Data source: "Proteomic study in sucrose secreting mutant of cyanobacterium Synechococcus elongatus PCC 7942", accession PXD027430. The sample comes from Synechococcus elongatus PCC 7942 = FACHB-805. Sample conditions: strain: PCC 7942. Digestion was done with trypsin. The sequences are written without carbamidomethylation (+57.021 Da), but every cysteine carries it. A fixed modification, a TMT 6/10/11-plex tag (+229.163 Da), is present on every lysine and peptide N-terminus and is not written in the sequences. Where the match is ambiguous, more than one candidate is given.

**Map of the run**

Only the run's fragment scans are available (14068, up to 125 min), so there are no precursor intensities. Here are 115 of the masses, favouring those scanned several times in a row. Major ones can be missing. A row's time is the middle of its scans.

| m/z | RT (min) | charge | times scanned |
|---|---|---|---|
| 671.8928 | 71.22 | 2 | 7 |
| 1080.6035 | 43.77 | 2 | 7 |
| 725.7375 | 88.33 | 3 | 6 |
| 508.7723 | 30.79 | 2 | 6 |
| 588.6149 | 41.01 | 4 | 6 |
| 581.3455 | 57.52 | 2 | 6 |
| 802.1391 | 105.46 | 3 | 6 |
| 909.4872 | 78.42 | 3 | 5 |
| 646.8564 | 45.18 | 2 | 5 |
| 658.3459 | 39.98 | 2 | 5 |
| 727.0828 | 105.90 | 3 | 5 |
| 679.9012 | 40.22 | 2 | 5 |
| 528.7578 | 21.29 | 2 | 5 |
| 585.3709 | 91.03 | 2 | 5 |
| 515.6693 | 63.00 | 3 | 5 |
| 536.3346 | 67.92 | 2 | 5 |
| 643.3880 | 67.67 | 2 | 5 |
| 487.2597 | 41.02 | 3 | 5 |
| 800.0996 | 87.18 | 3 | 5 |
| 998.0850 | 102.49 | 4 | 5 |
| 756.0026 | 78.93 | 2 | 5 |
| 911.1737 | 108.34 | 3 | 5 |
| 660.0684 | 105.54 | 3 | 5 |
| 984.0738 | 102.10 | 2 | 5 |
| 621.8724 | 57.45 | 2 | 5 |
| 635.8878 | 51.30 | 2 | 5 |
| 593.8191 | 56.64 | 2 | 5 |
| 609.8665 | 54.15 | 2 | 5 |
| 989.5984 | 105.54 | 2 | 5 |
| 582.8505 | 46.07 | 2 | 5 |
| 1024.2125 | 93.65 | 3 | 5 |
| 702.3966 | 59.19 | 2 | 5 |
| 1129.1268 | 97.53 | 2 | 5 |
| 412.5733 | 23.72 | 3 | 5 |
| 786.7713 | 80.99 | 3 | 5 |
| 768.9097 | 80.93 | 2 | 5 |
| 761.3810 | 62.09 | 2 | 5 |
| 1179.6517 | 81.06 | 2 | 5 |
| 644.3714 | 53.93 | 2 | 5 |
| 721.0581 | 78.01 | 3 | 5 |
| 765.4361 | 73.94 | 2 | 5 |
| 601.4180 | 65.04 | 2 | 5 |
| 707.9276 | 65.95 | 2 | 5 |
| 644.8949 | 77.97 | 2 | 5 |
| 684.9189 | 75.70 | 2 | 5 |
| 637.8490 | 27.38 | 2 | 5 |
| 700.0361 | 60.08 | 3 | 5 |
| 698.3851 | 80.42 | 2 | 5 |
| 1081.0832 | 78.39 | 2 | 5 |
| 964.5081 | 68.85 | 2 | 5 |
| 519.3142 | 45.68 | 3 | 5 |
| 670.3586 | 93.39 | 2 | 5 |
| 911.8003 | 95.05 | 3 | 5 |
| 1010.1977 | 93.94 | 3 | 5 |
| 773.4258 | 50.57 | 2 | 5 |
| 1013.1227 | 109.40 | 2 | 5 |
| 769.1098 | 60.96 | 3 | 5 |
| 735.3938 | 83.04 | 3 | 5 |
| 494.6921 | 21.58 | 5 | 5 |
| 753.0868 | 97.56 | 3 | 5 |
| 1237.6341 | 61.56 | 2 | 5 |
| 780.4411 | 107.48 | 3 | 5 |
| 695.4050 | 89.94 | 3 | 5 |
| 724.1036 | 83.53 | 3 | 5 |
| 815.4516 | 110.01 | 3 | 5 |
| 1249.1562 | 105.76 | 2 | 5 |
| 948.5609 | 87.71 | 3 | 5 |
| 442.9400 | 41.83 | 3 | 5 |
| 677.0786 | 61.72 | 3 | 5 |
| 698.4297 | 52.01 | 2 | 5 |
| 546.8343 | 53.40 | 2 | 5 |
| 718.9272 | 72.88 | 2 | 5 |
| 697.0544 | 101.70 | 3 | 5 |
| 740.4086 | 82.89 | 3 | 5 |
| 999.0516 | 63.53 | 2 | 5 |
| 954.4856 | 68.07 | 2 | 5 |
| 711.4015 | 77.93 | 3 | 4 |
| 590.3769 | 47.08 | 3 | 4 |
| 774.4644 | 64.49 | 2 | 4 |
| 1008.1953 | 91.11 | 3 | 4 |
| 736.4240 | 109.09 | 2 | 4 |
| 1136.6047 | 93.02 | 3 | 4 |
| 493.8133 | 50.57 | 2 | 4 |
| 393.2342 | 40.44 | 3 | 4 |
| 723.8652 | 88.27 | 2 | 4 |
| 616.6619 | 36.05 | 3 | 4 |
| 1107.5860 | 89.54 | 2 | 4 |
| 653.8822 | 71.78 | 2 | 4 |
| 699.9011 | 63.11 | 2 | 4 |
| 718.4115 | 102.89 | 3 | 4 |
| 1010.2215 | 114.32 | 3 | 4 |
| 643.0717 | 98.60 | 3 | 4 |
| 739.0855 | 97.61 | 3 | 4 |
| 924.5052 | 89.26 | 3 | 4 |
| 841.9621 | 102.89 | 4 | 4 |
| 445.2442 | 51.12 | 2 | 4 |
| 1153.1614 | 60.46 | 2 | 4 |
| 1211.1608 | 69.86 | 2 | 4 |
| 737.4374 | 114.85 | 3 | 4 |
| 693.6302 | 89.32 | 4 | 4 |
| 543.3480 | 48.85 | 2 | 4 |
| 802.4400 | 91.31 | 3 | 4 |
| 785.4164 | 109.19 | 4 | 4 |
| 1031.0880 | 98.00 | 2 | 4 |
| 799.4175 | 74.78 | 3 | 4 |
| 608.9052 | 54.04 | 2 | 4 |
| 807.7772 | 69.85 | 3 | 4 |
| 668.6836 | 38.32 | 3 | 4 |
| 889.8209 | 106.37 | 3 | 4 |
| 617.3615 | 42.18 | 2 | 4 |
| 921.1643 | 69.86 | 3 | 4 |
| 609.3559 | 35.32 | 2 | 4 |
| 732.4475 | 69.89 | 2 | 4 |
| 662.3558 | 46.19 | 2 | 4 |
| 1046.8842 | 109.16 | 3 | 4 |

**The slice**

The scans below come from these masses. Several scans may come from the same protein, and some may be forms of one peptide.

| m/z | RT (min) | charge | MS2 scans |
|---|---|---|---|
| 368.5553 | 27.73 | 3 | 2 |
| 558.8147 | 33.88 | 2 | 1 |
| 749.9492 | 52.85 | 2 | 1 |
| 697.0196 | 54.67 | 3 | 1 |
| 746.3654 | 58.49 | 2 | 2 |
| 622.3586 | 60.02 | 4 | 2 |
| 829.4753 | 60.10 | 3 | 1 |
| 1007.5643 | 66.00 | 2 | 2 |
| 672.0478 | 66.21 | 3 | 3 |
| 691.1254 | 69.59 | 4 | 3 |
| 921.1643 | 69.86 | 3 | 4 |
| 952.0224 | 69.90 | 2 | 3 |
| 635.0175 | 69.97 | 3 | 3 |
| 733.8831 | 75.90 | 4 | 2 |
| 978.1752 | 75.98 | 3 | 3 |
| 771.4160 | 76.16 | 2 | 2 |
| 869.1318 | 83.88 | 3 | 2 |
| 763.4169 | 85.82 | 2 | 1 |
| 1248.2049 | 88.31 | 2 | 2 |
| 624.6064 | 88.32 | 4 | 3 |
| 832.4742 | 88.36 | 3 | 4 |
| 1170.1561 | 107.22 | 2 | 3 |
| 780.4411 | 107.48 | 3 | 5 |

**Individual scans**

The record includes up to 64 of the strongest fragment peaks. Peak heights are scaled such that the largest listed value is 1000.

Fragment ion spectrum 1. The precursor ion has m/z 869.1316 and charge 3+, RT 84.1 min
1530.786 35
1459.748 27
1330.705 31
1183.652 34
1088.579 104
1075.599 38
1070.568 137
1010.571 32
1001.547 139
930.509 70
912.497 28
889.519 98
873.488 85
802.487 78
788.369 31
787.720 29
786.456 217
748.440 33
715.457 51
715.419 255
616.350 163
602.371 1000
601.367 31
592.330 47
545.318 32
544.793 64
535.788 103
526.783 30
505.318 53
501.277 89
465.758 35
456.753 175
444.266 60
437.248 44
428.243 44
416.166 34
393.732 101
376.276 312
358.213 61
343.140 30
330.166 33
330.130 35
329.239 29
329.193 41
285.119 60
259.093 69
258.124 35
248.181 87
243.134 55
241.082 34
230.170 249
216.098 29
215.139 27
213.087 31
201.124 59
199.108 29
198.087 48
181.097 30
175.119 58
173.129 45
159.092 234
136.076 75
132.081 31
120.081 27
Candidate: VDTAVASGASLEEAWSSIPEK [0.99]
From: Photosystem II CP47 reaction center protein (psbB, P31094)
Peaks accounted for: {"159.092": "imm. W", "173.129": "SL-CO internal", "198.087": "ASG-H2O internal", "201.124": "SL internal", "215.139": "LE-CO internal", "216.098": "ASG internal", "230.170": "whole tag", "241.082": "EE-H2O internal", "243.134": "LE internal", "258.124": "AW internal", "259.093": "EE internal", "329.239": "b1", "330.130": "EEA internal", "330.166": "SLE internal", "376.276": "y1", "444.266": "b2", "505.318": "y2", "545.318": "b3", "602.371": "y3", "616.350": "b4", "715.419": "b5", "715.457": "y4", "786.456": "b6", "802.487": "y5", "873.488": "b7", "889.519": "y6", "912.497": "b8-H2O", "930.509": "b8", "1001.547": "b9", "1070.568": "b10-H2O", "1075.599": "y7", "1088.579": "b10", "1183.652": "b11-H2O", "1330.705": "b12", "1459.748": "b13", "1530.786": "b14"}

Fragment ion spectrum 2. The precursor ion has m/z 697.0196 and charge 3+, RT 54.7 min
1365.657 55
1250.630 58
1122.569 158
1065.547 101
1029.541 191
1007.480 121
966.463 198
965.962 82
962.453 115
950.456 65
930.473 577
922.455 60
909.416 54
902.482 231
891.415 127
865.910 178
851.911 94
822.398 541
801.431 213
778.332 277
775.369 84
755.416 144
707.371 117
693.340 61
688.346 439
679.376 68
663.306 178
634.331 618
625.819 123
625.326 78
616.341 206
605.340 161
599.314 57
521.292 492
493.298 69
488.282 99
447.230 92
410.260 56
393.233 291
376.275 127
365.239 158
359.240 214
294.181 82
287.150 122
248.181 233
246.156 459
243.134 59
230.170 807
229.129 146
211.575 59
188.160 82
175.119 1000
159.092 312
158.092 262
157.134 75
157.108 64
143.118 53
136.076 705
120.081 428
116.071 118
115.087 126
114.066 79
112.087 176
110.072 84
Candidate: YQWDQGYFRQEIAR [0.99]
From: Photosystem II CP47 reaction center protein (psbB, P31094)
Peaks accounted for: {"112.087": "imm. R-NH3", "120.081": "imm. F", "136.076": "imm. Y", "157.108": "y1-H2O", "158.092": "y1-NH3", "159.092": "imm. W", "175.119": "y1", "229.129": "y2-NH3", "230.170": "whole tag", "243.134": "EI internal", "246.156": "y2", "359.240": "y3", "365.239": "a1", "393.233": "b1", "488.282": "y4", "493.298": "a2", "521.292": "b2", "599.314": "y5-NH3", "616.341": "y5", "625.326": "y10-H2O++", "625.819": "y10-NH3++", "634.331": "y10++", "679.376": "a3", "707.371": "b3", "755.416": "y6-NH3", "822.398": "b4", "865.910": "b11++", "902.482": "y7-NH3", "922.455": "b12++", "950.456": "b5", "1007.480": "b6", "1065.547": "y8-NH3", "1122.569": "y9-NH3", "1250.630": "y10-NH3", "1365.657": "y11-NH3"}

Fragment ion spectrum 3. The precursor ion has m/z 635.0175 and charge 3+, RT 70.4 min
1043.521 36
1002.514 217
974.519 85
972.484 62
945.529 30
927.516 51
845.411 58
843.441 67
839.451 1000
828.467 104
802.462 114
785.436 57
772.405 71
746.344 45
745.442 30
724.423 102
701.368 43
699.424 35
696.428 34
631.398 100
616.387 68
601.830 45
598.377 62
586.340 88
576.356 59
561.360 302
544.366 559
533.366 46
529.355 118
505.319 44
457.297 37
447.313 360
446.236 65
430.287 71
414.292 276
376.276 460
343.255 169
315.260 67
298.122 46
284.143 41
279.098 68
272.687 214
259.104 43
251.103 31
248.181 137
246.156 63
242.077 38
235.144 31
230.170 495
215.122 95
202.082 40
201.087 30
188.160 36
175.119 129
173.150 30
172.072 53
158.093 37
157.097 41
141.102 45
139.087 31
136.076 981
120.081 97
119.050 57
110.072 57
Candidate: LAFYDYVGNSPAK [0.99]
From: Photosystem II CP47 reaction center protein (psbB, P31094)
Peaks accounted for: {"120.081": "imm. F", "136.076": "imm. Y", "157.097": "VG internal", "172.072": "GN internal", "202.082": "NS internal", "230.170": "whole tag", "251.103": "YD-CO internal", "259.104": "GNS internal", "272.687": "y3++", "279.098": "YD internal", "315.260": "a1", "343.255": "b1", "376.276": "y1", "414.292": "b2", "430.287": "y2-NH3", "447.313": "y2", "533.366": "a3", "544.366": "y3", "561.360": "b3", "631.398": "y4", "696.428": "a4", "724.423": "b4", "745.442": "y5", "785.436": "y6-NH3", "802.462": "y6", "839.451": "b5", "974.519": "a6", "1002.514": "b6"}

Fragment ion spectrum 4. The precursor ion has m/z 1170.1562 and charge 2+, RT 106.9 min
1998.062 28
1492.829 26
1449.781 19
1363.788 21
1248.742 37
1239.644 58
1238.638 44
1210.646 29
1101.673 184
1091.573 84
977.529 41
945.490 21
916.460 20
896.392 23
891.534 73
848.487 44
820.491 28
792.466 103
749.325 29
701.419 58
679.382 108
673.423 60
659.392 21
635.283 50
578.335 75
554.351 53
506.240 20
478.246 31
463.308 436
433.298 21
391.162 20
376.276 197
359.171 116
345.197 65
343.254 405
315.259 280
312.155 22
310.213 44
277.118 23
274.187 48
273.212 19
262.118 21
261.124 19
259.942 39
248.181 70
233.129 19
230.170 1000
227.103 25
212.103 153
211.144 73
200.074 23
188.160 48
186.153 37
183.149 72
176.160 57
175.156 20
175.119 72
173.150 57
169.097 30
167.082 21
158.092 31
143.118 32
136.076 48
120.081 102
Candidate: LPNFFENFPIVLTDSK [0.99]
From: Photosystem II CP47 reaction center protein (psbB, P31094)
Peaks accounted for: {"120.081": "imm. F", "183.149": "PI-CO internal", "211.144": "PI internal", "212.103": "PN internal", "230.170": "whole tag", "262.118": "NF internal", "277.118": "FE internal", "310.213": "PIV internal", "315.259": "a1", "343.254": "b1", "359.171": "PNF internal", "376.276": "y1", "391.162": "FEN internal", "463.308": "y2", "506.240": "PNFF internal", "554.351": "b3", "578.335": "y3", "635.283": "PNFFE internal", "673.423": "a4", "679.382": "y4", "701.419": "b4", "749.325": "PNFFEN internal", "792.466": "y5", "820.491": "a5", "848.487": "b5", "891.534": "y6", "977.529": "b6", "1091.573": "b7", "1101.673": "y8", "1210.646": "a8", "1238.638": "b8", "1239.644": "b8 13C", "1248.742": "y9"}

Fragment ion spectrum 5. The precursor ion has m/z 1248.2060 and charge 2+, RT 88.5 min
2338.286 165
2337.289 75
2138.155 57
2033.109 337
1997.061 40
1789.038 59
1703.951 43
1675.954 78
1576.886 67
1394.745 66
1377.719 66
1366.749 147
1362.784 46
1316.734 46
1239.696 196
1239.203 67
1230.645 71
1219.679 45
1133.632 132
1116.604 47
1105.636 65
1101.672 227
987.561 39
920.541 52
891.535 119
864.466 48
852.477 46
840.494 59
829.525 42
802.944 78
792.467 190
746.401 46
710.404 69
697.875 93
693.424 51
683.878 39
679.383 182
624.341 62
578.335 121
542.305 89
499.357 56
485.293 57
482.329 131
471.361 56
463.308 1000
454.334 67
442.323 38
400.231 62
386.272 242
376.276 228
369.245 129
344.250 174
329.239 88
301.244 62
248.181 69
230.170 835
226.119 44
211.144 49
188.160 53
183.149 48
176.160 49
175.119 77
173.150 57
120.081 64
Compared with scan 4, the neutral mass is about 156.10 Da heavier. The peaks in common include scan 4's y1, y2, y3, y4, y5, y6 and y8. Moved by the same mass: scan 4's b1 to 499.357 (b2 here), b6 to 1133.632 (b7 here), b8 to 1394.745 (b9 here).
Candidate: RLPNFFENFPIVLTDSK [0.99]
From: Photosystem II CP47 reaction center protein (psbB, P31094)
Peaks accounted for: {"120.081": "imm. F", "183.149": "LP-CO internal", "211.144": "LP internal", "230.170": "whole tag", "376.276": "y1", "386.272": "b1", "463.308": "y2", "471.361": "a2", "482.329": "b2-NH3", "499.357": "b2", "578.335": "y3", "624.341": "b8++", "679.383": "y4", "693.424": "b4-NH3", "697.875": "b9++", "746.401": "b10++", "792.467": "y5", "802.944": "b11++", "840.494": "b5-NH3", "852.477": "b12++", "891.535": "y6", "987.561": "b6-NH3", "1101.672": "y8", "1105.636": "a7", "1116.604": "b7-NH3", "1133.632": "b7", "1230.645": "b8-NH3", "1239.203": "parent-H2O++", "1239.696": "parent-NH3++", "1362.784": "y10", "1366.749": "a9", "1377.719": "b9-NH3", "1394.745": "b9", "1675.954": "a12", "1703.951": "b12", "1997.061": "y15", "2033.109": "b15"}

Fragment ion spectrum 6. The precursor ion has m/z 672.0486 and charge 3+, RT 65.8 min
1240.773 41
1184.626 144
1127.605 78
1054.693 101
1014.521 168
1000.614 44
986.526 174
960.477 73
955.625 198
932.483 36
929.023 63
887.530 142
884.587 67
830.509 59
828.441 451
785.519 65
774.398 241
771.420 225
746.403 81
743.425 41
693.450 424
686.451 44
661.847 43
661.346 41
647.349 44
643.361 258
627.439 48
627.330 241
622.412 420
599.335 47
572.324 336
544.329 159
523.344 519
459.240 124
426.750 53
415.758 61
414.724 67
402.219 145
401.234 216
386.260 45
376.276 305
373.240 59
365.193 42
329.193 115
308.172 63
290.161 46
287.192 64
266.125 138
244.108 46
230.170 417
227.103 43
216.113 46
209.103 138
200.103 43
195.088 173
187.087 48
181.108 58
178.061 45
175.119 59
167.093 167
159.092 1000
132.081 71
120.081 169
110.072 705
Candidate: GDGIAQGWLGHAVFK [0.99]
From: Photosystem II CP47 reaction center protein (psbB, P31094)
Peaks accounted for: {"110.072": "imm. H", "120.081": "imm. F", "159.092": "imm. W", "167.093": "GH-CO internal", "181.108": "HA-CO internal", "195.088": "GH internal", "200.103": "AQ internal", "209.103": "HA internal", "216.113": "GW-CO internal", "230.170": "whole tag", "244.108": "GW internal", "266.125": "GHA internal", "287.192": "b1", "308.172": "LGH internal", "365.193": "GHAV internal", "376.276": "y1", "402.219": "b2", "415.758": "y5++", "459.240": "b3", "523.344": "y2", "544.329": "a4", "572.324": "b4", "622.412": "y3", "643.361": "b5", "661.346": "b11++", "661.847": "b11++ 13C", "693.450": "y4", "743.425": "a6", "746.403": "b13++", "771.420": "b6", "828.441": "b7", "830.509": "y5", "887.530": "y6", "986.526": "a8", "1000.614": "y7", "1014.521": "b8", "1127.605": "b9", "1184.626": "b10"}
Likely interfering peptide: GNPEFWVAVVKPGR, charge 3, m/z 672.06; its peaks: y1 175.119, y3 329.193, b2 401.234, b4 627.330, y4 686.451, b5 774.398, y5 785.519, y6 884.587, y7 955.625, b6 960.477, y8 1054.693, y9 1240.773

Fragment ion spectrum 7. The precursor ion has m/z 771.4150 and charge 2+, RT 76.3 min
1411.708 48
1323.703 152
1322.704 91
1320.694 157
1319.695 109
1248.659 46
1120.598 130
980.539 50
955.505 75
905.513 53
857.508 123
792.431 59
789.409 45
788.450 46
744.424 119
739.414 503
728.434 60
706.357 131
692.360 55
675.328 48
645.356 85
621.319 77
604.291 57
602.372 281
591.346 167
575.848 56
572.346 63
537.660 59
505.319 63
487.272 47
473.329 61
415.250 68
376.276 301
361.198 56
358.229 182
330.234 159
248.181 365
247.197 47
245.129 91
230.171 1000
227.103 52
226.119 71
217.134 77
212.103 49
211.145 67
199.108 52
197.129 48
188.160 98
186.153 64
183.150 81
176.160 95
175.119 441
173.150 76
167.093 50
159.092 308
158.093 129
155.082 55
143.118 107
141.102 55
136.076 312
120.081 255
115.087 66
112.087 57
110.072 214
Candidate: QGM(ox)FVLPFMAR [0.95]
From: Photosystem II CP47 reaction center protein (psbB, P31094)
Peaks accounted for: {"112.087": "imm. R-NH3", "120.081": "imm. F", "158.093": "y1-NH3", "175.119": "y1", "230.171": "whole tag", "330.234": "a1", "358.229": "b1", "415.250": "b2", "604.291": "y5-NH3", "621.319": "y5", "645.356": "b4-CH4SO", "739.414": "parent-CH4SO++", "744.424": "b5-CH4SO", "857.508": "b6-CH4SO", "980.539": "y8", "1120.598": "y10-CH4SO"}

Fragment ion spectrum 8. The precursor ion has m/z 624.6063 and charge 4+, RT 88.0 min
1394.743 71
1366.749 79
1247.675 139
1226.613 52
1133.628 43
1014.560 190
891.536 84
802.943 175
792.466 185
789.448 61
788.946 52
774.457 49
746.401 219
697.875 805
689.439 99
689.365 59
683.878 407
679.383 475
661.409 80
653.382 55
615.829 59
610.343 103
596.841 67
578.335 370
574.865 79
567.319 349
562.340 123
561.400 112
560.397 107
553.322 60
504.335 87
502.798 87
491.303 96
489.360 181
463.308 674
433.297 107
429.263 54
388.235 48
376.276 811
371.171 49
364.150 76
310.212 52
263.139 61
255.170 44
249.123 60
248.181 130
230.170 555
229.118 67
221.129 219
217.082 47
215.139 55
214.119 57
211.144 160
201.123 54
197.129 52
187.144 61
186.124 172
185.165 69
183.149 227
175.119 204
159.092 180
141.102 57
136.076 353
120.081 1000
Same neutral mass as scan 5, at another charge. The peaks in common include that scan's b10++, b11++, y1, y2, y3, y4, y5 and y6.
Candidate: RLPNFFENFPIVLTDSK [0.99]
From: Photosystem II CP47 reaction center protein (psbB, P31094)
Peaks accounted for: {"120.081": "imm. F", "183.149": "LP-CO internal", "187.144": "LT-CO internal", "197.129": "LT-H2O internal", "211.144": "LP internal", "215.139": "LT internal", "217.082": "TD internal", "230.170": "whole tag", "310.212": "PIV internal", "376.276": "y1", "429.263": "b5++", "463.308": "y2", "502.798": "b6++", "567.319": "b7++", "578.335": "y3", "615.829": "b8-NH3++", "679.383": "y4", "689.365": "b9-NH3++", "697.875": "b9++", "746.401": "b10++", "774.457": "y5-H2O", "792.466": "y5", "802.943": "b11++", "891.536": "y6", "1133.628": "b7", "1247.675": "b8", "1366.749": "a9", "1394.743": "b9"}

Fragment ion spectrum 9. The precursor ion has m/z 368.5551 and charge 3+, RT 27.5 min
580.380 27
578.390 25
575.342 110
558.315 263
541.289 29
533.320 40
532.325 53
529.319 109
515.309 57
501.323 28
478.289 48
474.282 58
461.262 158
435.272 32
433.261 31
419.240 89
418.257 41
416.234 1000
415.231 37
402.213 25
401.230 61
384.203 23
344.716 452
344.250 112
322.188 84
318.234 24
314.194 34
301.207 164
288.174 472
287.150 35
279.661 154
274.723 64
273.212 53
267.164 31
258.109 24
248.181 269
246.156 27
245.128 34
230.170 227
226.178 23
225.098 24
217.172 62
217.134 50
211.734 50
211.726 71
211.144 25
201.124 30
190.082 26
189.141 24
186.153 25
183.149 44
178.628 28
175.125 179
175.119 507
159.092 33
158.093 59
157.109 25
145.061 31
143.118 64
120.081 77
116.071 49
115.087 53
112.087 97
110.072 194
Candidate: ADIPFRR [0.99]
From: Photosystem II CP47 reaction center protein (psbB, P31094)
Peaks accounted for: {"112.087": "imm. R-NH3", "120.081": "imm. F", "157.109": "y1-H2O", "158.093": "y1-NH3", "175.119": "y1", "183.149": "IP-CO internal", "211.144": "IP internal", "217.134": "PF-CO internal", "230.170": "whole tag", "245.128": "PF internal", "273.212": "a1", "279.661": "y4-NH3++", "288.174": "y4++", "301.207": "b1", "314.194": "y2-NH3", "344.716": "y5++", "401.230": "PFR internal", "416.234": "b2", "461.262": "y3-NH3", "478.289": "y3", "501.323": "a3", "529.319": "b3", "558.315": "y4-NH3", "575.342": "y4"}

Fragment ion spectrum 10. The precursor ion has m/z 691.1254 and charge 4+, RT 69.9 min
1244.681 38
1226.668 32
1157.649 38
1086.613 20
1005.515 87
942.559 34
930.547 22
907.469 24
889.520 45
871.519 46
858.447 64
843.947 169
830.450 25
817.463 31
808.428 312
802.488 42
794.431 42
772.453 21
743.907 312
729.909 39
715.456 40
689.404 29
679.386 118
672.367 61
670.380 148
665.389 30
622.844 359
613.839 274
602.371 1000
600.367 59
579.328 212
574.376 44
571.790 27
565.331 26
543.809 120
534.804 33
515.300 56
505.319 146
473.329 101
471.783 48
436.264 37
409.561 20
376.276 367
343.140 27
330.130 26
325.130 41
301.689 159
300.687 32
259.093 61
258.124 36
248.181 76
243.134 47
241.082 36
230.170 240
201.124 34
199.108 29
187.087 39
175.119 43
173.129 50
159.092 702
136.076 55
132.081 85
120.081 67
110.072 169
Relative to scan 1, this peptide measures about 156.10 Da heavier. Shared peaks include that scan's y1, y2, y3, y4, y5 and y6. Moved by the same mass: that scan's b2 to 600.367 (b3 here), b4 to 772.453 (b5 here), b5 to 871.519 (b6 here), b6 to 942.559 (b7 here), b8 to 1086.613 (b9 here).
Candidate: RVDTAVASGASLEEAWSSIPEK [0.99]
From: Photosystem II CP47 reaction center protein (psbB, P31094)
Peaks accounted for: {"159.092": "imm. W", "173.129": "SL-CO internal", "201.124": "SL internal", "230.170": "whole tag", "241.082": "EE-H2O internal", "243.134": "LE internal", "258.124": "AW internal", "259.093": "EE internal", "300.687": "b3++", "301.689": "y3++", "330.130": "EEA internal", "376.276": "y1", "436.264": "b6++", "471.783": "b7++", "505.319": "y2", "515.300": "b8++", "534.804": "b9-H2O++", "543.809": "b9++", "579.328": "b10++", "600.367": "b3", "602.371": "y3", "613.839": "b11-H2O++", "622.844": "b11++", "670.380": "b12-H2O++", "679.386": "b12++", "715.456": "y4", "743.907": "b13++", "772.453": "b5", "802.488": "y5", "808.428": "b14++", "843.947": "b15++", "858.447": "y14-NH3++", "871.519": "b6", "889.520": "y6", "942.559": "b7", "1086.613": "b9", "1157.649": "b10", "1226.668": "b11-H2O", "1244.681": "b11"}

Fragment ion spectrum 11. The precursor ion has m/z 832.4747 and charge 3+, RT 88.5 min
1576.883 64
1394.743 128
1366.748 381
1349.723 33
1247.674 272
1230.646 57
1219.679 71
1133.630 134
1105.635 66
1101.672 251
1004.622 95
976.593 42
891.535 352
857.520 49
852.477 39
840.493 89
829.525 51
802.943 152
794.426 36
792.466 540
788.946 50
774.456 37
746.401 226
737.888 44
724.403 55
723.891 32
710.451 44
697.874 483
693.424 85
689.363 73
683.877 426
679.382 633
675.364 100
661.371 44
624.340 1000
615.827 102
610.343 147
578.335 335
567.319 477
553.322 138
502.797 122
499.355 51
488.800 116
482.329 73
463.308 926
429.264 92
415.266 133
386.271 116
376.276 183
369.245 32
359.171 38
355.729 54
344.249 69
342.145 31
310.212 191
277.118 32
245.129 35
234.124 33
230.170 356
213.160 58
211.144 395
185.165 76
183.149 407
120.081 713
Same neutral mass as scan 5, at another charge and at about the same time. Shared peaks include scan 5's b12++, y1, y2, y3, y4, y5, y6 and y8.
Candidate: RLPNFFENFPIVLTDSK [0.99]
From: Photosystem II CP47 reaction center protein (psbB, P31094)
Peaks accounted for: {"120.081": "imm. F", "183.149": "LP-CO internal", "185.165": "IV-CO internal", "211.144": "LP internal", "213.160": "IV internal", "230.170": "whole tag", "245.129": "FP internal", "277.118": "FE internal", "310.212": "PIV internal", "355.729": "b4++", "359.171": "PNF internal", "376.276": "y1", "386.271": "b1", "429.264": "b5++", "463.308": "y2", "482.329": "b2-NH3", "499.355": "b2", "502.797": "b6++", "567.319": "b7++", "578.335": "y3", "615.827": "b8-NH3++", "624.340": "b8++", "661.371": "y4-H2O", "679.382": "y4", "689.363": "b9-NH3++", "693.424": "b4-NH3", "697.874": "b9++", "710.451": "b4", "737.888": "b10-NH3++", "746.401": "b10++", "774.456": "y5-H2O", "792.466": "y5", "794.426": "b11-NH3++", "802.943": "b11++", "829.525": "a5", "840.493": "b5-NH3", "852.477": "b12++", "857.520": "b5", "891.535": "y6", "1004.622": "y7", "1101.672": "y8", "1105.635": "a7", "1133.630": "b7", "1219.679": "a8", "1230.646": "b8-NH3", "1247.674": "b8", "1366.748": "a9", "1394.743": "b9"}

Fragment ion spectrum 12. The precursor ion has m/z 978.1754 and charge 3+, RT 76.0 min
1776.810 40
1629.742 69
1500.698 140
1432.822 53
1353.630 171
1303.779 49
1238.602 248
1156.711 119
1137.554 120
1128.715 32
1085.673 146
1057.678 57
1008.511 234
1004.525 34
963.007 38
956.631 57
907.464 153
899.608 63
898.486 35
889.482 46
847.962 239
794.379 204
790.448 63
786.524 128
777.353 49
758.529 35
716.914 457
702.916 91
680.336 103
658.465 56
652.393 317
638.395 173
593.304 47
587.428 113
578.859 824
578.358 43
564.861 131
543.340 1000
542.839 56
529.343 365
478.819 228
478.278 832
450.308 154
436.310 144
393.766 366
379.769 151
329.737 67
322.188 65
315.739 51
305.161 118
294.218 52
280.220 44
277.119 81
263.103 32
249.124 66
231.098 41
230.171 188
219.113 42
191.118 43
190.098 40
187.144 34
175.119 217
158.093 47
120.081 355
Candidate: KAQLGEAFEFDTETLNSDGVFR [0.99]
From: Photosystem II CP47 reaction center protein (psbB, P31094)
Peaks accounted for: {"120.081": "imm. F", "158.093": "y1-NH3", "175.119": "y1", "191.118": "AF-CO internal", "219.113": "AF internal", "230.171": "whole tag", "231.098": "TE internal", "249.124": "FE-CO internal", "263.103": "FD internal", "277.119": "FE internal", "294.218": "b1++", "305.161": "y2-NH3", "322.188": "y2", "329.737": "b2++", "393.766": "b3++", "450.308": "b4++", "478.278": "y4", "478.819": "b5++", "543.340": "b6++", "578.859": "b7++", "587.428": "b1", "593.304": "y5", "652.393": "b8++", "658.465": "b2", "680.336": "y6", "716.914": "b9++", "758.529": "a3", "777.353": "y7-NH3", "786.524": "b3", "790.448": "b10++", "794.379": "y7", "847.962": "b11++", "889.482": "b12-H2O++", "898.486": "b12++", "899.608": "b4", "907.464": "y8", "956.631": "b5", "963.007": "b13++", "1004.525": "b14-H2O++", "1008.511": "y9", "1057.678": "a6", "1085.673": "b6", "1128.715": "a7", "1137.554": "y10", "1156.711": "b7", "1238.602": "y11", "1303.779": "b8", "1353.630": "y12", "1432.822": "b9", "1500.698": "y13", "1629.742": "y14", "1776.810": "y15"}

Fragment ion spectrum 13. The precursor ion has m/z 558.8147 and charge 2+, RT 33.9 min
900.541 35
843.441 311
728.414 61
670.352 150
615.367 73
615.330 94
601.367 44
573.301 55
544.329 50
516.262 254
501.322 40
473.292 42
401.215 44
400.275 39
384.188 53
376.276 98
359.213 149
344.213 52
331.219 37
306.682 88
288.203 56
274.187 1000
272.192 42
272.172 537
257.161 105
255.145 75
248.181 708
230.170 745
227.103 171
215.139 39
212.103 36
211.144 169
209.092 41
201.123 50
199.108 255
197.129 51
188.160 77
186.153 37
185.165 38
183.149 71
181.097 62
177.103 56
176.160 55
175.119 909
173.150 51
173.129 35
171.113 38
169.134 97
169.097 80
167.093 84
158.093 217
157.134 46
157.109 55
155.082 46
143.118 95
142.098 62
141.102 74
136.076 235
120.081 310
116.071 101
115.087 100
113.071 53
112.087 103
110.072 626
Candidate: NGDVLDVR [0.99]
From: Photosystem II CP47 reaction center protein (psbB, P31094)
Peaks accounted for: {"112.087": "imm. R-NH3", "157.109": "y1-H2O", "158.093": "y1-NH3", "175.119": "y1", "230.170": "whole tag", "257.161": "y2-NH3", "274.187": "y2", "344.213": "b1", "516.262": "b3", "601.367": "y5", "615.330": "b4", "728.414": "b5", "843.441": "b6"}

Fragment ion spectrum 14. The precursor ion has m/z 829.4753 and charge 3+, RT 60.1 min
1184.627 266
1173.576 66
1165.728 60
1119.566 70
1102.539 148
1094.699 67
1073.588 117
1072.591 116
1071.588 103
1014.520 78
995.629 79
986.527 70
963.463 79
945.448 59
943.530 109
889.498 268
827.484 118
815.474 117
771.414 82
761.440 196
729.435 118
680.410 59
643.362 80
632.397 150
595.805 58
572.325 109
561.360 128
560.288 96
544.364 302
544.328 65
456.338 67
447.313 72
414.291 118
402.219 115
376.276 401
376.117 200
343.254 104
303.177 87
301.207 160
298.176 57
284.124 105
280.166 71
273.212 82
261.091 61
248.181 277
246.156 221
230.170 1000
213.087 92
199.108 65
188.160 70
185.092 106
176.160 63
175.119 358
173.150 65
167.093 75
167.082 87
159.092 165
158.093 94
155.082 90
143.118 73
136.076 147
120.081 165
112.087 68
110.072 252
Relative to scan 6, the neutral mass is about 472.28 Da heavier. Recurring here: that scan's b2, b4, b5, b6, b8, b10 and y1. Moved by the same mass: that scan's y2 to 995.629 (y4 here), y3 to 1094.699 (y5 here), y4 to 1165.728 (y6 here).
Candidate: GDGIAQGWLGHAVFKDK [0.99]
From: Photosystem II CP47 reaction center protein (psbB, P31094)
Peaks accounted for: {"110.072": "imm. H", "120.081": "imm. F", "159.092": "imm. W", "230.170": "whole tag", "246.156": "y2++", "376.276": "y1", "402.219": "b2", "544.328": "a4", "572.325": "b4", "643.362": "b5", "680.410": "y8++", "771.414": "b6", "986.527": "a8", "995.629": "y4", "1014.520": "b8", "1094.699": "y5", "1165.728": "y6", "1184.627": "b10"}

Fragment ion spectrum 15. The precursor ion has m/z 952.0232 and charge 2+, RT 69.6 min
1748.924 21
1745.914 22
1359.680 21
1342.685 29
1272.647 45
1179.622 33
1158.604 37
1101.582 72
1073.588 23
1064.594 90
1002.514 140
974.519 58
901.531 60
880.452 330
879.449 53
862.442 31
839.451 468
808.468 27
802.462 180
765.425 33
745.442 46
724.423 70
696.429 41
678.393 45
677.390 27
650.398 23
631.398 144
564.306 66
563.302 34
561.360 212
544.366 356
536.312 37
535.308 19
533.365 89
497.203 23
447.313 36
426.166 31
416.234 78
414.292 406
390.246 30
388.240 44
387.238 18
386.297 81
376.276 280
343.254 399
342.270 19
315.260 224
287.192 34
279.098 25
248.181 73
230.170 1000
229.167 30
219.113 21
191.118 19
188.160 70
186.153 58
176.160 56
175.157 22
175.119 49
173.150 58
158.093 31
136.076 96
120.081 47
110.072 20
Same neutral mass as scan 3, in a different charge state. Shared peaks include scan 3's b5, b6, y1, y2, y3, y4, y5 and y6.
Candidate: LAFYDYVGNSPAK [0.99]
From: Photosystem II CP47 reaction center protein (psbB, P31094)
Peaks accounted for: {"120.081": "imm. F", "136.076": "imm. Y", "191.118": "AF-CO internal", "219.113": "AF internal", "230.170": "whole tag", "279.098": "YD internal", "315.260": "a1", "343.254": "b1", "376.276": "y1", "386.297": "a2", "414.292": "b2", "426.166": "FYD internal", "447.313": "y2", "497.203": "AFYD internal", "533.365": "a3", "544.366": "y3", "561.360": "b3", "631.398": "y4", "696.429": "a4", "724.423": "b4", "745.442": "y5", "802.462": "y6", "839.451": "b5", "901.531": "y7", "974.519": "a6", "1002.514": "b6", "1064.594": "y8", "1073.588": "a7", "1101.582": "b7", "1158.604": "b8", "1179.622": "y9", "1272.647": "b9", "1342.685": "y10", "1359.680": "b10"}

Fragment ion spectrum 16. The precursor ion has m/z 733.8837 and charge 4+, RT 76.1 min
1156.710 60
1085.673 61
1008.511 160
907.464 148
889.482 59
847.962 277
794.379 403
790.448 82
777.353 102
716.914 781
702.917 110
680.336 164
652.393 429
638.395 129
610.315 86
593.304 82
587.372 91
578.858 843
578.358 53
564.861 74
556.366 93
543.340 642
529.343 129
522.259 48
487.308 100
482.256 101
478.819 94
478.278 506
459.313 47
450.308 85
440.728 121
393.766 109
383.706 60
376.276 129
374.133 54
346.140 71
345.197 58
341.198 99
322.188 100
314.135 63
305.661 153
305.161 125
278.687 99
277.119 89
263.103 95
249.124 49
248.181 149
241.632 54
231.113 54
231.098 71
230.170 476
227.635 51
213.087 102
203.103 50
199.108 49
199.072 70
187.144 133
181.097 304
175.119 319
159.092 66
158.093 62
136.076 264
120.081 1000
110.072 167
The same neutral mass as scan 12, in a different charge state and at about the same time. Shared peaks include scan 12's y1, y2, y4, y5, y6, y7, y8 and y9.
Candidate: KAQLGEAFEFDTETLNSDGVFR [0.99]
From: Photosystem II CP47 reaction center protein (psbB, P31094)
Peaks accounted for: {"120.081": "imm. F", "158.093": "y1-NH3", "175.119": "y1", "203.103": "TE-CO internal", "213.087": "TE-H2O internal", "230.170": "whole tag", "231.098": "TE internal", "249.124": "FE-CO internal", "263.103": "FD internal", "277.119": "FE internal", "305.161": "y2-NH3", "322.188": "y2", "374.133": "NSDG internal", "393.766": "b3++", "450.308": "b4++", "478.278": "y4", "478.819": "b5++", "543.340": "b6++", "578.858": "b7++", "593.304": "y5", "652.393": "b8++", "680.336": "y6", "716.914": "b9++", "777.353": "y7-NH3", "790.448": "b10++", "794.379": "y7", "847.962": "b11++", "889.482": "b12-H2O++", "907.464": "y8", "1008.511": "y9", "1085.673": "b6", "1156.710": "b7"}

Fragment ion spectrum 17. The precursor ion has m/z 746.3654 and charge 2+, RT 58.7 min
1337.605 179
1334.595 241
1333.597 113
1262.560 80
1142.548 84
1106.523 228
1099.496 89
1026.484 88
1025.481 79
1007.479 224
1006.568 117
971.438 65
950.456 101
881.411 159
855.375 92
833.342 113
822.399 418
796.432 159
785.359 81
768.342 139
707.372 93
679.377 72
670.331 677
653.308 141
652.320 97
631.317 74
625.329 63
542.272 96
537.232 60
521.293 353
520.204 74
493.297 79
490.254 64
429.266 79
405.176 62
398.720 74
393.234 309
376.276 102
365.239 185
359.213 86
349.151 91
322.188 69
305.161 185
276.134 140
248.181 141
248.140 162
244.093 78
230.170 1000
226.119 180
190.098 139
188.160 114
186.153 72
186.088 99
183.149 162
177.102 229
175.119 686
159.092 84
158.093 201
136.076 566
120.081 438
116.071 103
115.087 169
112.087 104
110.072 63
Against scan 2, the neutral mass is about 597.32 Da lighter. Recurring here: scan 2's b1, b2, b3, b4, b5, b6 and y1.
Candidate: YQWDQGYFR [0.99]
From: Photosystem II CP47 reaction center protein (psbB, P31094)
Peaks accounted for: {"112.087": "imm. R-NH3", "120.081": "imm. F", "136.076": "imm. Y", "158.093": "y1-NH3", "159.092": "imm. W", "175.119": "y1", "186.088": "QG internal", "230.170": "whole tag", "244.093": "DQ internal", "305.161": "y2-NH3", "322.188": "y2", "349.151": "QGY internal", "365.239": "a1", "393.234": "b1", "493.297": "a2", "521.293": "b2", "542.272": "y4", "653.308": "y5-NH3", "670.331": "y5", "679.377": "a3", "707.372": "b3", "785.359": "y6", "822.399": "b4", "950.456": "b5", "971.438": "y7", "1007.479": "b6", "1099.496": "y8"}

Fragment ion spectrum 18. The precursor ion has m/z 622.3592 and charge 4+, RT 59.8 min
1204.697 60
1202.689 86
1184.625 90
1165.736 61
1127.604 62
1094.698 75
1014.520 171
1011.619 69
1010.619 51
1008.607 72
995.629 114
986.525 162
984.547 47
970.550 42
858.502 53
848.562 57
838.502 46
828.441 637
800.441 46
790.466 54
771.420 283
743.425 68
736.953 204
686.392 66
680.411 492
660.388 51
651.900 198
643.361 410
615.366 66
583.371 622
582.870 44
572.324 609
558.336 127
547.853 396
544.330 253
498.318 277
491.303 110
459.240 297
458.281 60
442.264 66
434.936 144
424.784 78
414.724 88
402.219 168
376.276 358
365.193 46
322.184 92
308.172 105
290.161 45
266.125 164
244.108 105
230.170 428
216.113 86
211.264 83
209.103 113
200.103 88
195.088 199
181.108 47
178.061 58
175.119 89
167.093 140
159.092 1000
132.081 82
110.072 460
The same neutral mass as scan 14, in a different charge state and at about the same time. Recurring here: that scan's b6, b8, b10, y1, y4, y5, y6 and y8++.
Candidate: GDGIAQGWLGHAVFKDK [0.99]
From: Photosystem II CP47 reaction center protein (psbB, P31094)
Peaks accounted for: {"110.072": "imm. H", "159.092": "imm. W", "167.093": "GH-CO internal", "181.108": "HA-CO internal", "195.088": "GH internal", "200.103": "AQ internal", "209.103": "HA internal", "216.113": "GW-CO internal", "230.170": "whole tag", "244.108": "GW internal", "266.125": "GHA internal", "308.172": "LGH internal", "365.193": "GHAV internal", "376.276": "y1", "402.219": "b2", "424.784": "y3++", "434.936": "y7+++", "459.240": "b3", "491.303": "y2", "498.318": "y4++", "544.330": "a4", "547.853": "y5++", "572.324": "b4", "583.371": "y6++", "615.366": "a5", "643.361": "b5", "651.900": "y7++", "680.411": "y8++", "736.953": "y9++", "743.425": "a6", "771.420": "b6", "828.441": "b7", "848.562": "y3", "858.502": "y11++", "986.525": "a8", "995.629": "y4", "1014.520": "b8", "1094.698": "y5", "1127.604": "b9", "1165.736": "y6", "1184.625": "b10"}

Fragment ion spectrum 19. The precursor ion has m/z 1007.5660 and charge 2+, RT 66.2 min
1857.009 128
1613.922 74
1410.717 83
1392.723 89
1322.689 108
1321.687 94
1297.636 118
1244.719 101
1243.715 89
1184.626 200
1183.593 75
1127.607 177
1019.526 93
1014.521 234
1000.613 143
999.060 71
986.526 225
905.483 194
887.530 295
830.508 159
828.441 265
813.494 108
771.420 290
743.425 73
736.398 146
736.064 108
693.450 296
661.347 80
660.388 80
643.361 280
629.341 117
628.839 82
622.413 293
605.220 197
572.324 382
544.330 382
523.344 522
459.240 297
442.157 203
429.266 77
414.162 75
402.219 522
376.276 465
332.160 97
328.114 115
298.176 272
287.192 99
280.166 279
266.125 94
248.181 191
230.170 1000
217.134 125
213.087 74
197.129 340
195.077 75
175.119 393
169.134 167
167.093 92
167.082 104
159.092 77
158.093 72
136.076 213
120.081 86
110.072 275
Same neutral mass as scan 6, at another charge and at about the same time. Recurring here: scan 6's b11++, y1, y2, y3, y4, y5, y6 and y7.
Candidate: GDGIAQGWLGHAVFK [0.99]
From: Photosystem II CP47 reaction center protein (psbB, P31094)
Peaks accounted for: {"110.072": "imm. H", "120.081": "imm. F", "159.092": "imm. W", "230.170": "whole tag", "266.125": "GHA internal", "287.192": "b1", "376.276": "y1", "402.219": "b2", "459.240": "b3", "523.344": "y2", "544.330": "a4", "572.324": "b4", "622.413": "y3", "643.361": "b5", "661.347": "b11++", "693.450": "y4", "743.425": "a6", "771.420": "b6", "828.441": "b7", "830.508": "y5", "887.530": "y6", "986.526": "a8", "999.060": "parent-NH3++", "1000.613": "y7", "1014.521": "b8", "1127.607": "b9", "1184.626": "b10", "1243.715": "y9", "1244.719": "y9 13C", "1321.687": "b11", "1322.689": "b11 13C", "1392.723": "b12"}

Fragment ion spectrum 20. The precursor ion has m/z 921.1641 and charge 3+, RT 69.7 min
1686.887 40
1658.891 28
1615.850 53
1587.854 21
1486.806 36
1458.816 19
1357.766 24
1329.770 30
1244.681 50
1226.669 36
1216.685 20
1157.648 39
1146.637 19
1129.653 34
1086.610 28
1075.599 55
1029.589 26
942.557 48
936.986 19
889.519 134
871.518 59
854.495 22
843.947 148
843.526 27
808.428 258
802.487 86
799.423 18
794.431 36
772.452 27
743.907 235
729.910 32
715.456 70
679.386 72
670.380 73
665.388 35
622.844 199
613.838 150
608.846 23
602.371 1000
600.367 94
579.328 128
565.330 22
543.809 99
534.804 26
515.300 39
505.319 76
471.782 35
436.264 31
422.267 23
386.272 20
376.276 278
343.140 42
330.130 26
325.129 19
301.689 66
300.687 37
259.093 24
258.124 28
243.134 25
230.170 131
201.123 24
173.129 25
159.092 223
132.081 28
The same neutral mass as scan 10, at another charge and at about the same time. Shared peaks include that scan's b15++, y1, y2, y3, y3++, y4, y5 and y6.
Candidate: RVDTAVASGASLEEAWSSIPEK [0.99]
From: Photosystem II CP47 reaction center protein (psbB, P31094)
Peaks accounted for: {"159.092": "imm. W", "173.129": "SL-CO internal", "201.123": "SL internal", "230.170": "whole tag", "243.134": "LE internal", "258.124": "AW internal", "259.093": "EE internal", "300.687": "b3++", "301.689": "y3++", "330.130": "EEA internal", "376.276": "y1", "386.272": "b1", "436.264": "b6++", "471.782": "b7++", "505.319": "y2", "515.300": "b8++", "534.804": "b9-H2O++", "543.809": "b9++", "579.328": "b10++", "600.367": "b3", "602.371": "y3", "613.838": "b11-H2O++", "622.844": "b11++", "670.380": "b12-H2O++", "679.386": "b12++", "715.456": "y4", "743.907": "b13++", "772.452": "b5", "799.423": "b14-H2O++", "802.487": "y5", "808.428": "b14++", "843.526": "a6", "843.947": "b15++", "854.495": "b6-NH3", "871.518": "b6", "889.519": "y6", "936.986": "b16++", "942.557": "b7", "1029.589": "b8", "1075.599": "y7", "1086.610": "b9", "1129.653": "a10", "1146.637": "y8", "1157.648": "b10", "1216.685": "a11", "1226.669": "b11-H2O", "1244.681": "b11", "1329.770": "a12", "1357.766": "b12", "1458.816": "a13", "1486.806": "b13", "1587.854": "a14", "1615.850": "b14", "1658.891": "a15", "1686.887": "b15"}

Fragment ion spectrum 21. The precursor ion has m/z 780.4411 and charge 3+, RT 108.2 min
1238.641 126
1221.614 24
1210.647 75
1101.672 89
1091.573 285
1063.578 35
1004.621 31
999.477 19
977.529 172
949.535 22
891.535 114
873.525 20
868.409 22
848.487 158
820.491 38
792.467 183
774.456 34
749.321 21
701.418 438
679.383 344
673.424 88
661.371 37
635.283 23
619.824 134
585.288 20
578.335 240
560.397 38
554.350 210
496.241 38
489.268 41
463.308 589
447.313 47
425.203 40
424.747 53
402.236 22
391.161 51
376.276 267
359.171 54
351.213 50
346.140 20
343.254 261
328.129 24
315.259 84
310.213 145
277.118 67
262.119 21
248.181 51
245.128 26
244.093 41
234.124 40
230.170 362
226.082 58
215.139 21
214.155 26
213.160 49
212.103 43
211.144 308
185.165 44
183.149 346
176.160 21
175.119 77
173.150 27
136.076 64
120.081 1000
The same neutral mass as scan 4, in a different charge state. Shared peaks include scan 4's b8, y1, y2, y3, y4, y5, y6 and y8.
Candidate: LPNFFENFPIVLTDSK [0.99]
From: Photosystem II CP47 reaction center protein (psbB, P31094)
Peaks accounted for: {"120.081": "imm. F", "183.149": "PI-CO internal", "185.165": "IV-CO internal", "211.144": "PI internal", "212.103": "PN internal", "213.160": "IV internal", "215.139": "LT internal", "226.082": "EN-H2O internal", "230.170": "whole tag", "234.124": "NF-CO internal", "244.093": "EN internal", "245.128": "FP internal", "262.119": "NF internal", "277.118": "FE internal", "310.213": "PIV internal", "315.259": "a1", "343.254": "b1", "359.171": "PNF internal", "376.276": "y1", "391.161": "FEN internal", "463.308": "y2", "554.350": "b3", "578.335": "y3", "635.283": "PNFFE internal", "661.371": "y4-H2O", "673.424": "a4", "679.383": "y4", "701.418": "b4", "749.321": "PNFFEN internal", "774.456": "y5-H2O", "792.467": "y5", "820.491": "a5", "848.487": "b5", "873.525": "y6-H2O", "891.535": "y6", "949.535": "a6", "977.529": "b6", "1004.621": "y7", "1063.578": "a7", "1091.573": "b7", "1101.672": "y8", "1210.647": "a8", "1221.614": "b8-NH3", "1238.641": "b8"}

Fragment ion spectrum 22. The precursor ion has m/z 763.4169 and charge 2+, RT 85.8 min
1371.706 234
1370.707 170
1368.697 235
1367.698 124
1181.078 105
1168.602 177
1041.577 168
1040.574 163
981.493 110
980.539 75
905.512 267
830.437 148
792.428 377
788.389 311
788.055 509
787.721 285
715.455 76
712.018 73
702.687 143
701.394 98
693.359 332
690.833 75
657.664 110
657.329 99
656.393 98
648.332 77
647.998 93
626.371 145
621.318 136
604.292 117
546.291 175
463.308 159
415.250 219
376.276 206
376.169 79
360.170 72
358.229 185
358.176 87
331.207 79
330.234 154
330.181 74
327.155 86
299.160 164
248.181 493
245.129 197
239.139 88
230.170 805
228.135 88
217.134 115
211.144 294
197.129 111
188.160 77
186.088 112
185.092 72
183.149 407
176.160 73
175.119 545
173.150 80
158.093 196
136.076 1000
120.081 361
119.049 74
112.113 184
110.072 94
Compared with scan 7, the neutral mass is about 16.00 Da lighter. Recurring here: that scan's b1, b2, y1, y5 and y8.
Candidate: QGMFVLPFMAR [0.99]
From: Photosystem II CP47 reaction center protein (psbB, P31094)
Peaks accounted for: {"120.081": "imm. F", "158.093": "y1-NH3", "175.119": "y1", "230.170": "whole tag", "330.234": "a1", "358.229": "b1", "360.170": "y3-NH3", "376.169": "PFM internal", "415.250": "b2", "546.291": "b3", "604.292": "y5-NH3", "621.318": "y5", "693.359": "b4", "792.428": "b5", "905.512": "b6", "980.539": "y8", "1168.602": "y10"}

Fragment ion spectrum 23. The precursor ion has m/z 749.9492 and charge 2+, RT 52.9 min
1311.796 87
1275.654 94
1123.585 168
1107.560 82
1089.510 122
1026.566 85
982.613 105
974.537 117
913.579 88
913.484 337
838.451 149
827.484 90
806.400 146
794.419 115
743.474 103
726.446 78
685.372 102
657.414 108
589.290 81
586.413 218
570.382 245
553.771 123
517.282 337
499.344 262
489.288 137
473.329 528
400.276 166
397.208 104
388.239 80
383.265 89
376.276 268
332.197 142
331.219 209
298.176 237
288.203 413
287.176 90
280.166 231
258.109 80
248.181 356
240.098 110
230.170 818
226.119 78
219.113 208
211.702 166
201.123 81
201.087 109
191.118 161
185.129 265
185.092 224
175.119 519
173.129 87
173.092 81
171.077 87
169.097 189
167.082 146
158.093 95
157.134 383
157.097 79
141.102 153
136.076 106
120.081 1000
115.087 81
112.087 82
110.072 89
Candidate: TGEPALDLPK [0.99]
From: Photosystem II CP47 reaction center protein (psbB, P31094)
Peaks accounted for: {"230.170": "whole tag", "331.219": "b1", "376.276": "y1", "388.239": "b2", "397.208": "PALD internal", "473.329": "y2", "489.288": "a3", "517.282": "b3", "586.413": "y3", "685.372": "b5", "913.484": "b7", "982.613": "y7", "1026.566": "b8"}
Likely interfering peptide: GLVASTSEPATSINTSTDLR, charge 3, m/z 750.40; its peaks: y1 175.119, y2 288.203, b2 400.276, b3 499.344, b4 570.382, b5 657.414, y7 806.400, b8 974.537, y10 1107.560, y12 1275.654

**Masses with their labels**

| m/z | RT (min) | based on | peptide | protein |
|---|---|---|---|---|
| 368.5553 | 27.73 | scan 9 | ADIPFRR | psbB |
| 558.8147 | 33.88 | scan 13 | NGDVLDVR | psbB |
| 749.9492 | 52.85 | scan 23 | TGEPALDLPK | psbB |
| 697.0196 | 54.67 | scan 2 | YQWDQGYFRQEIAR | psbB |
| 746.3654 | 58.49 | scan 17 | YQWDQGYFR | psbB |
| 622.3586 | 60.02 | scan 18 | GDGIAQGWLGHAVFKDK | psbB |
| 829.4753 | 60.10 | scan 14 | GDGIAQGWLGHAVFKDK | psbB |
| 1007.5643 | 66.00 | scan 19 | GDGIAQGWLGHAVFK | psbB |
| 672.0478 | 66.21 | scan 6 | GDGIAQGWLGHAVFK | psbB |
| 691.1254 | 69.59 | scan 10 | RVDTAVASGASLEEAWSSIPEK | psbB |
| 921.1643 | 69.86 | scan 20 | RVDTAVASGASLEEAWSSIPEK | psbB |
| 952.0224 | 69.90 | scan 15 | LAFYDYVGNSPAK | psbB |
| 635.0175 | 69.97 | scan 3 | LAFYDYVGNSPAK | psbB |
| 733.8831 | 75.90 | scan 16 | KAQLGEAFEFDTETLNSDGVFR | psbB |
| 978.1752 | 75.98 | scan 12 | KAQLGEAFEFDTETLNSDGVFR | psbB |
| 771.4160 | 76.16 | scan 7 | QGM(ox)FVLPFMAR | psbB |
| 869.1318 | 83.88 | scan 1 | VDTAVASGASLEEAWSSIPEK | psbB |
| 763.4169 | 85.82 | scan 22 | QGMFVLPFMAR | psbB |
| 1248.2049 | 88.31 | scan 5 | RLPNFFENFPIVLTDSK | psbB |
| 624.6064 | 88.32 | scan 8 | RLPNFFENFPIVLTDSK | psbB |
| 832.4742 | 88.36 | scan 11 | RLPNFFENFPIVLTDSK | psbB |
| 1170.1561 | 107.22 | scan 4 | LPNFFENFPIVLTDSK | psbB |
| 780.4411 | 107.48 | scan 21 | LPNFFENFPIVLTDSK | psbB |

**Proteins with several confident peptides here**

- Scans 1, 2, 3, 4, 5, 6, 7, 8, 9, 10, 11, 12, 13, 14, 15, 16, 17, 18, 19, 20, 21, 22 and 23: 14 peptides of Photosystem II CP47 reaction center protein (psbB, P31094). These scans cover residues 58-68, 128-137, 273-321, 333-374, 379-385 and 423-444 of its 508 residues.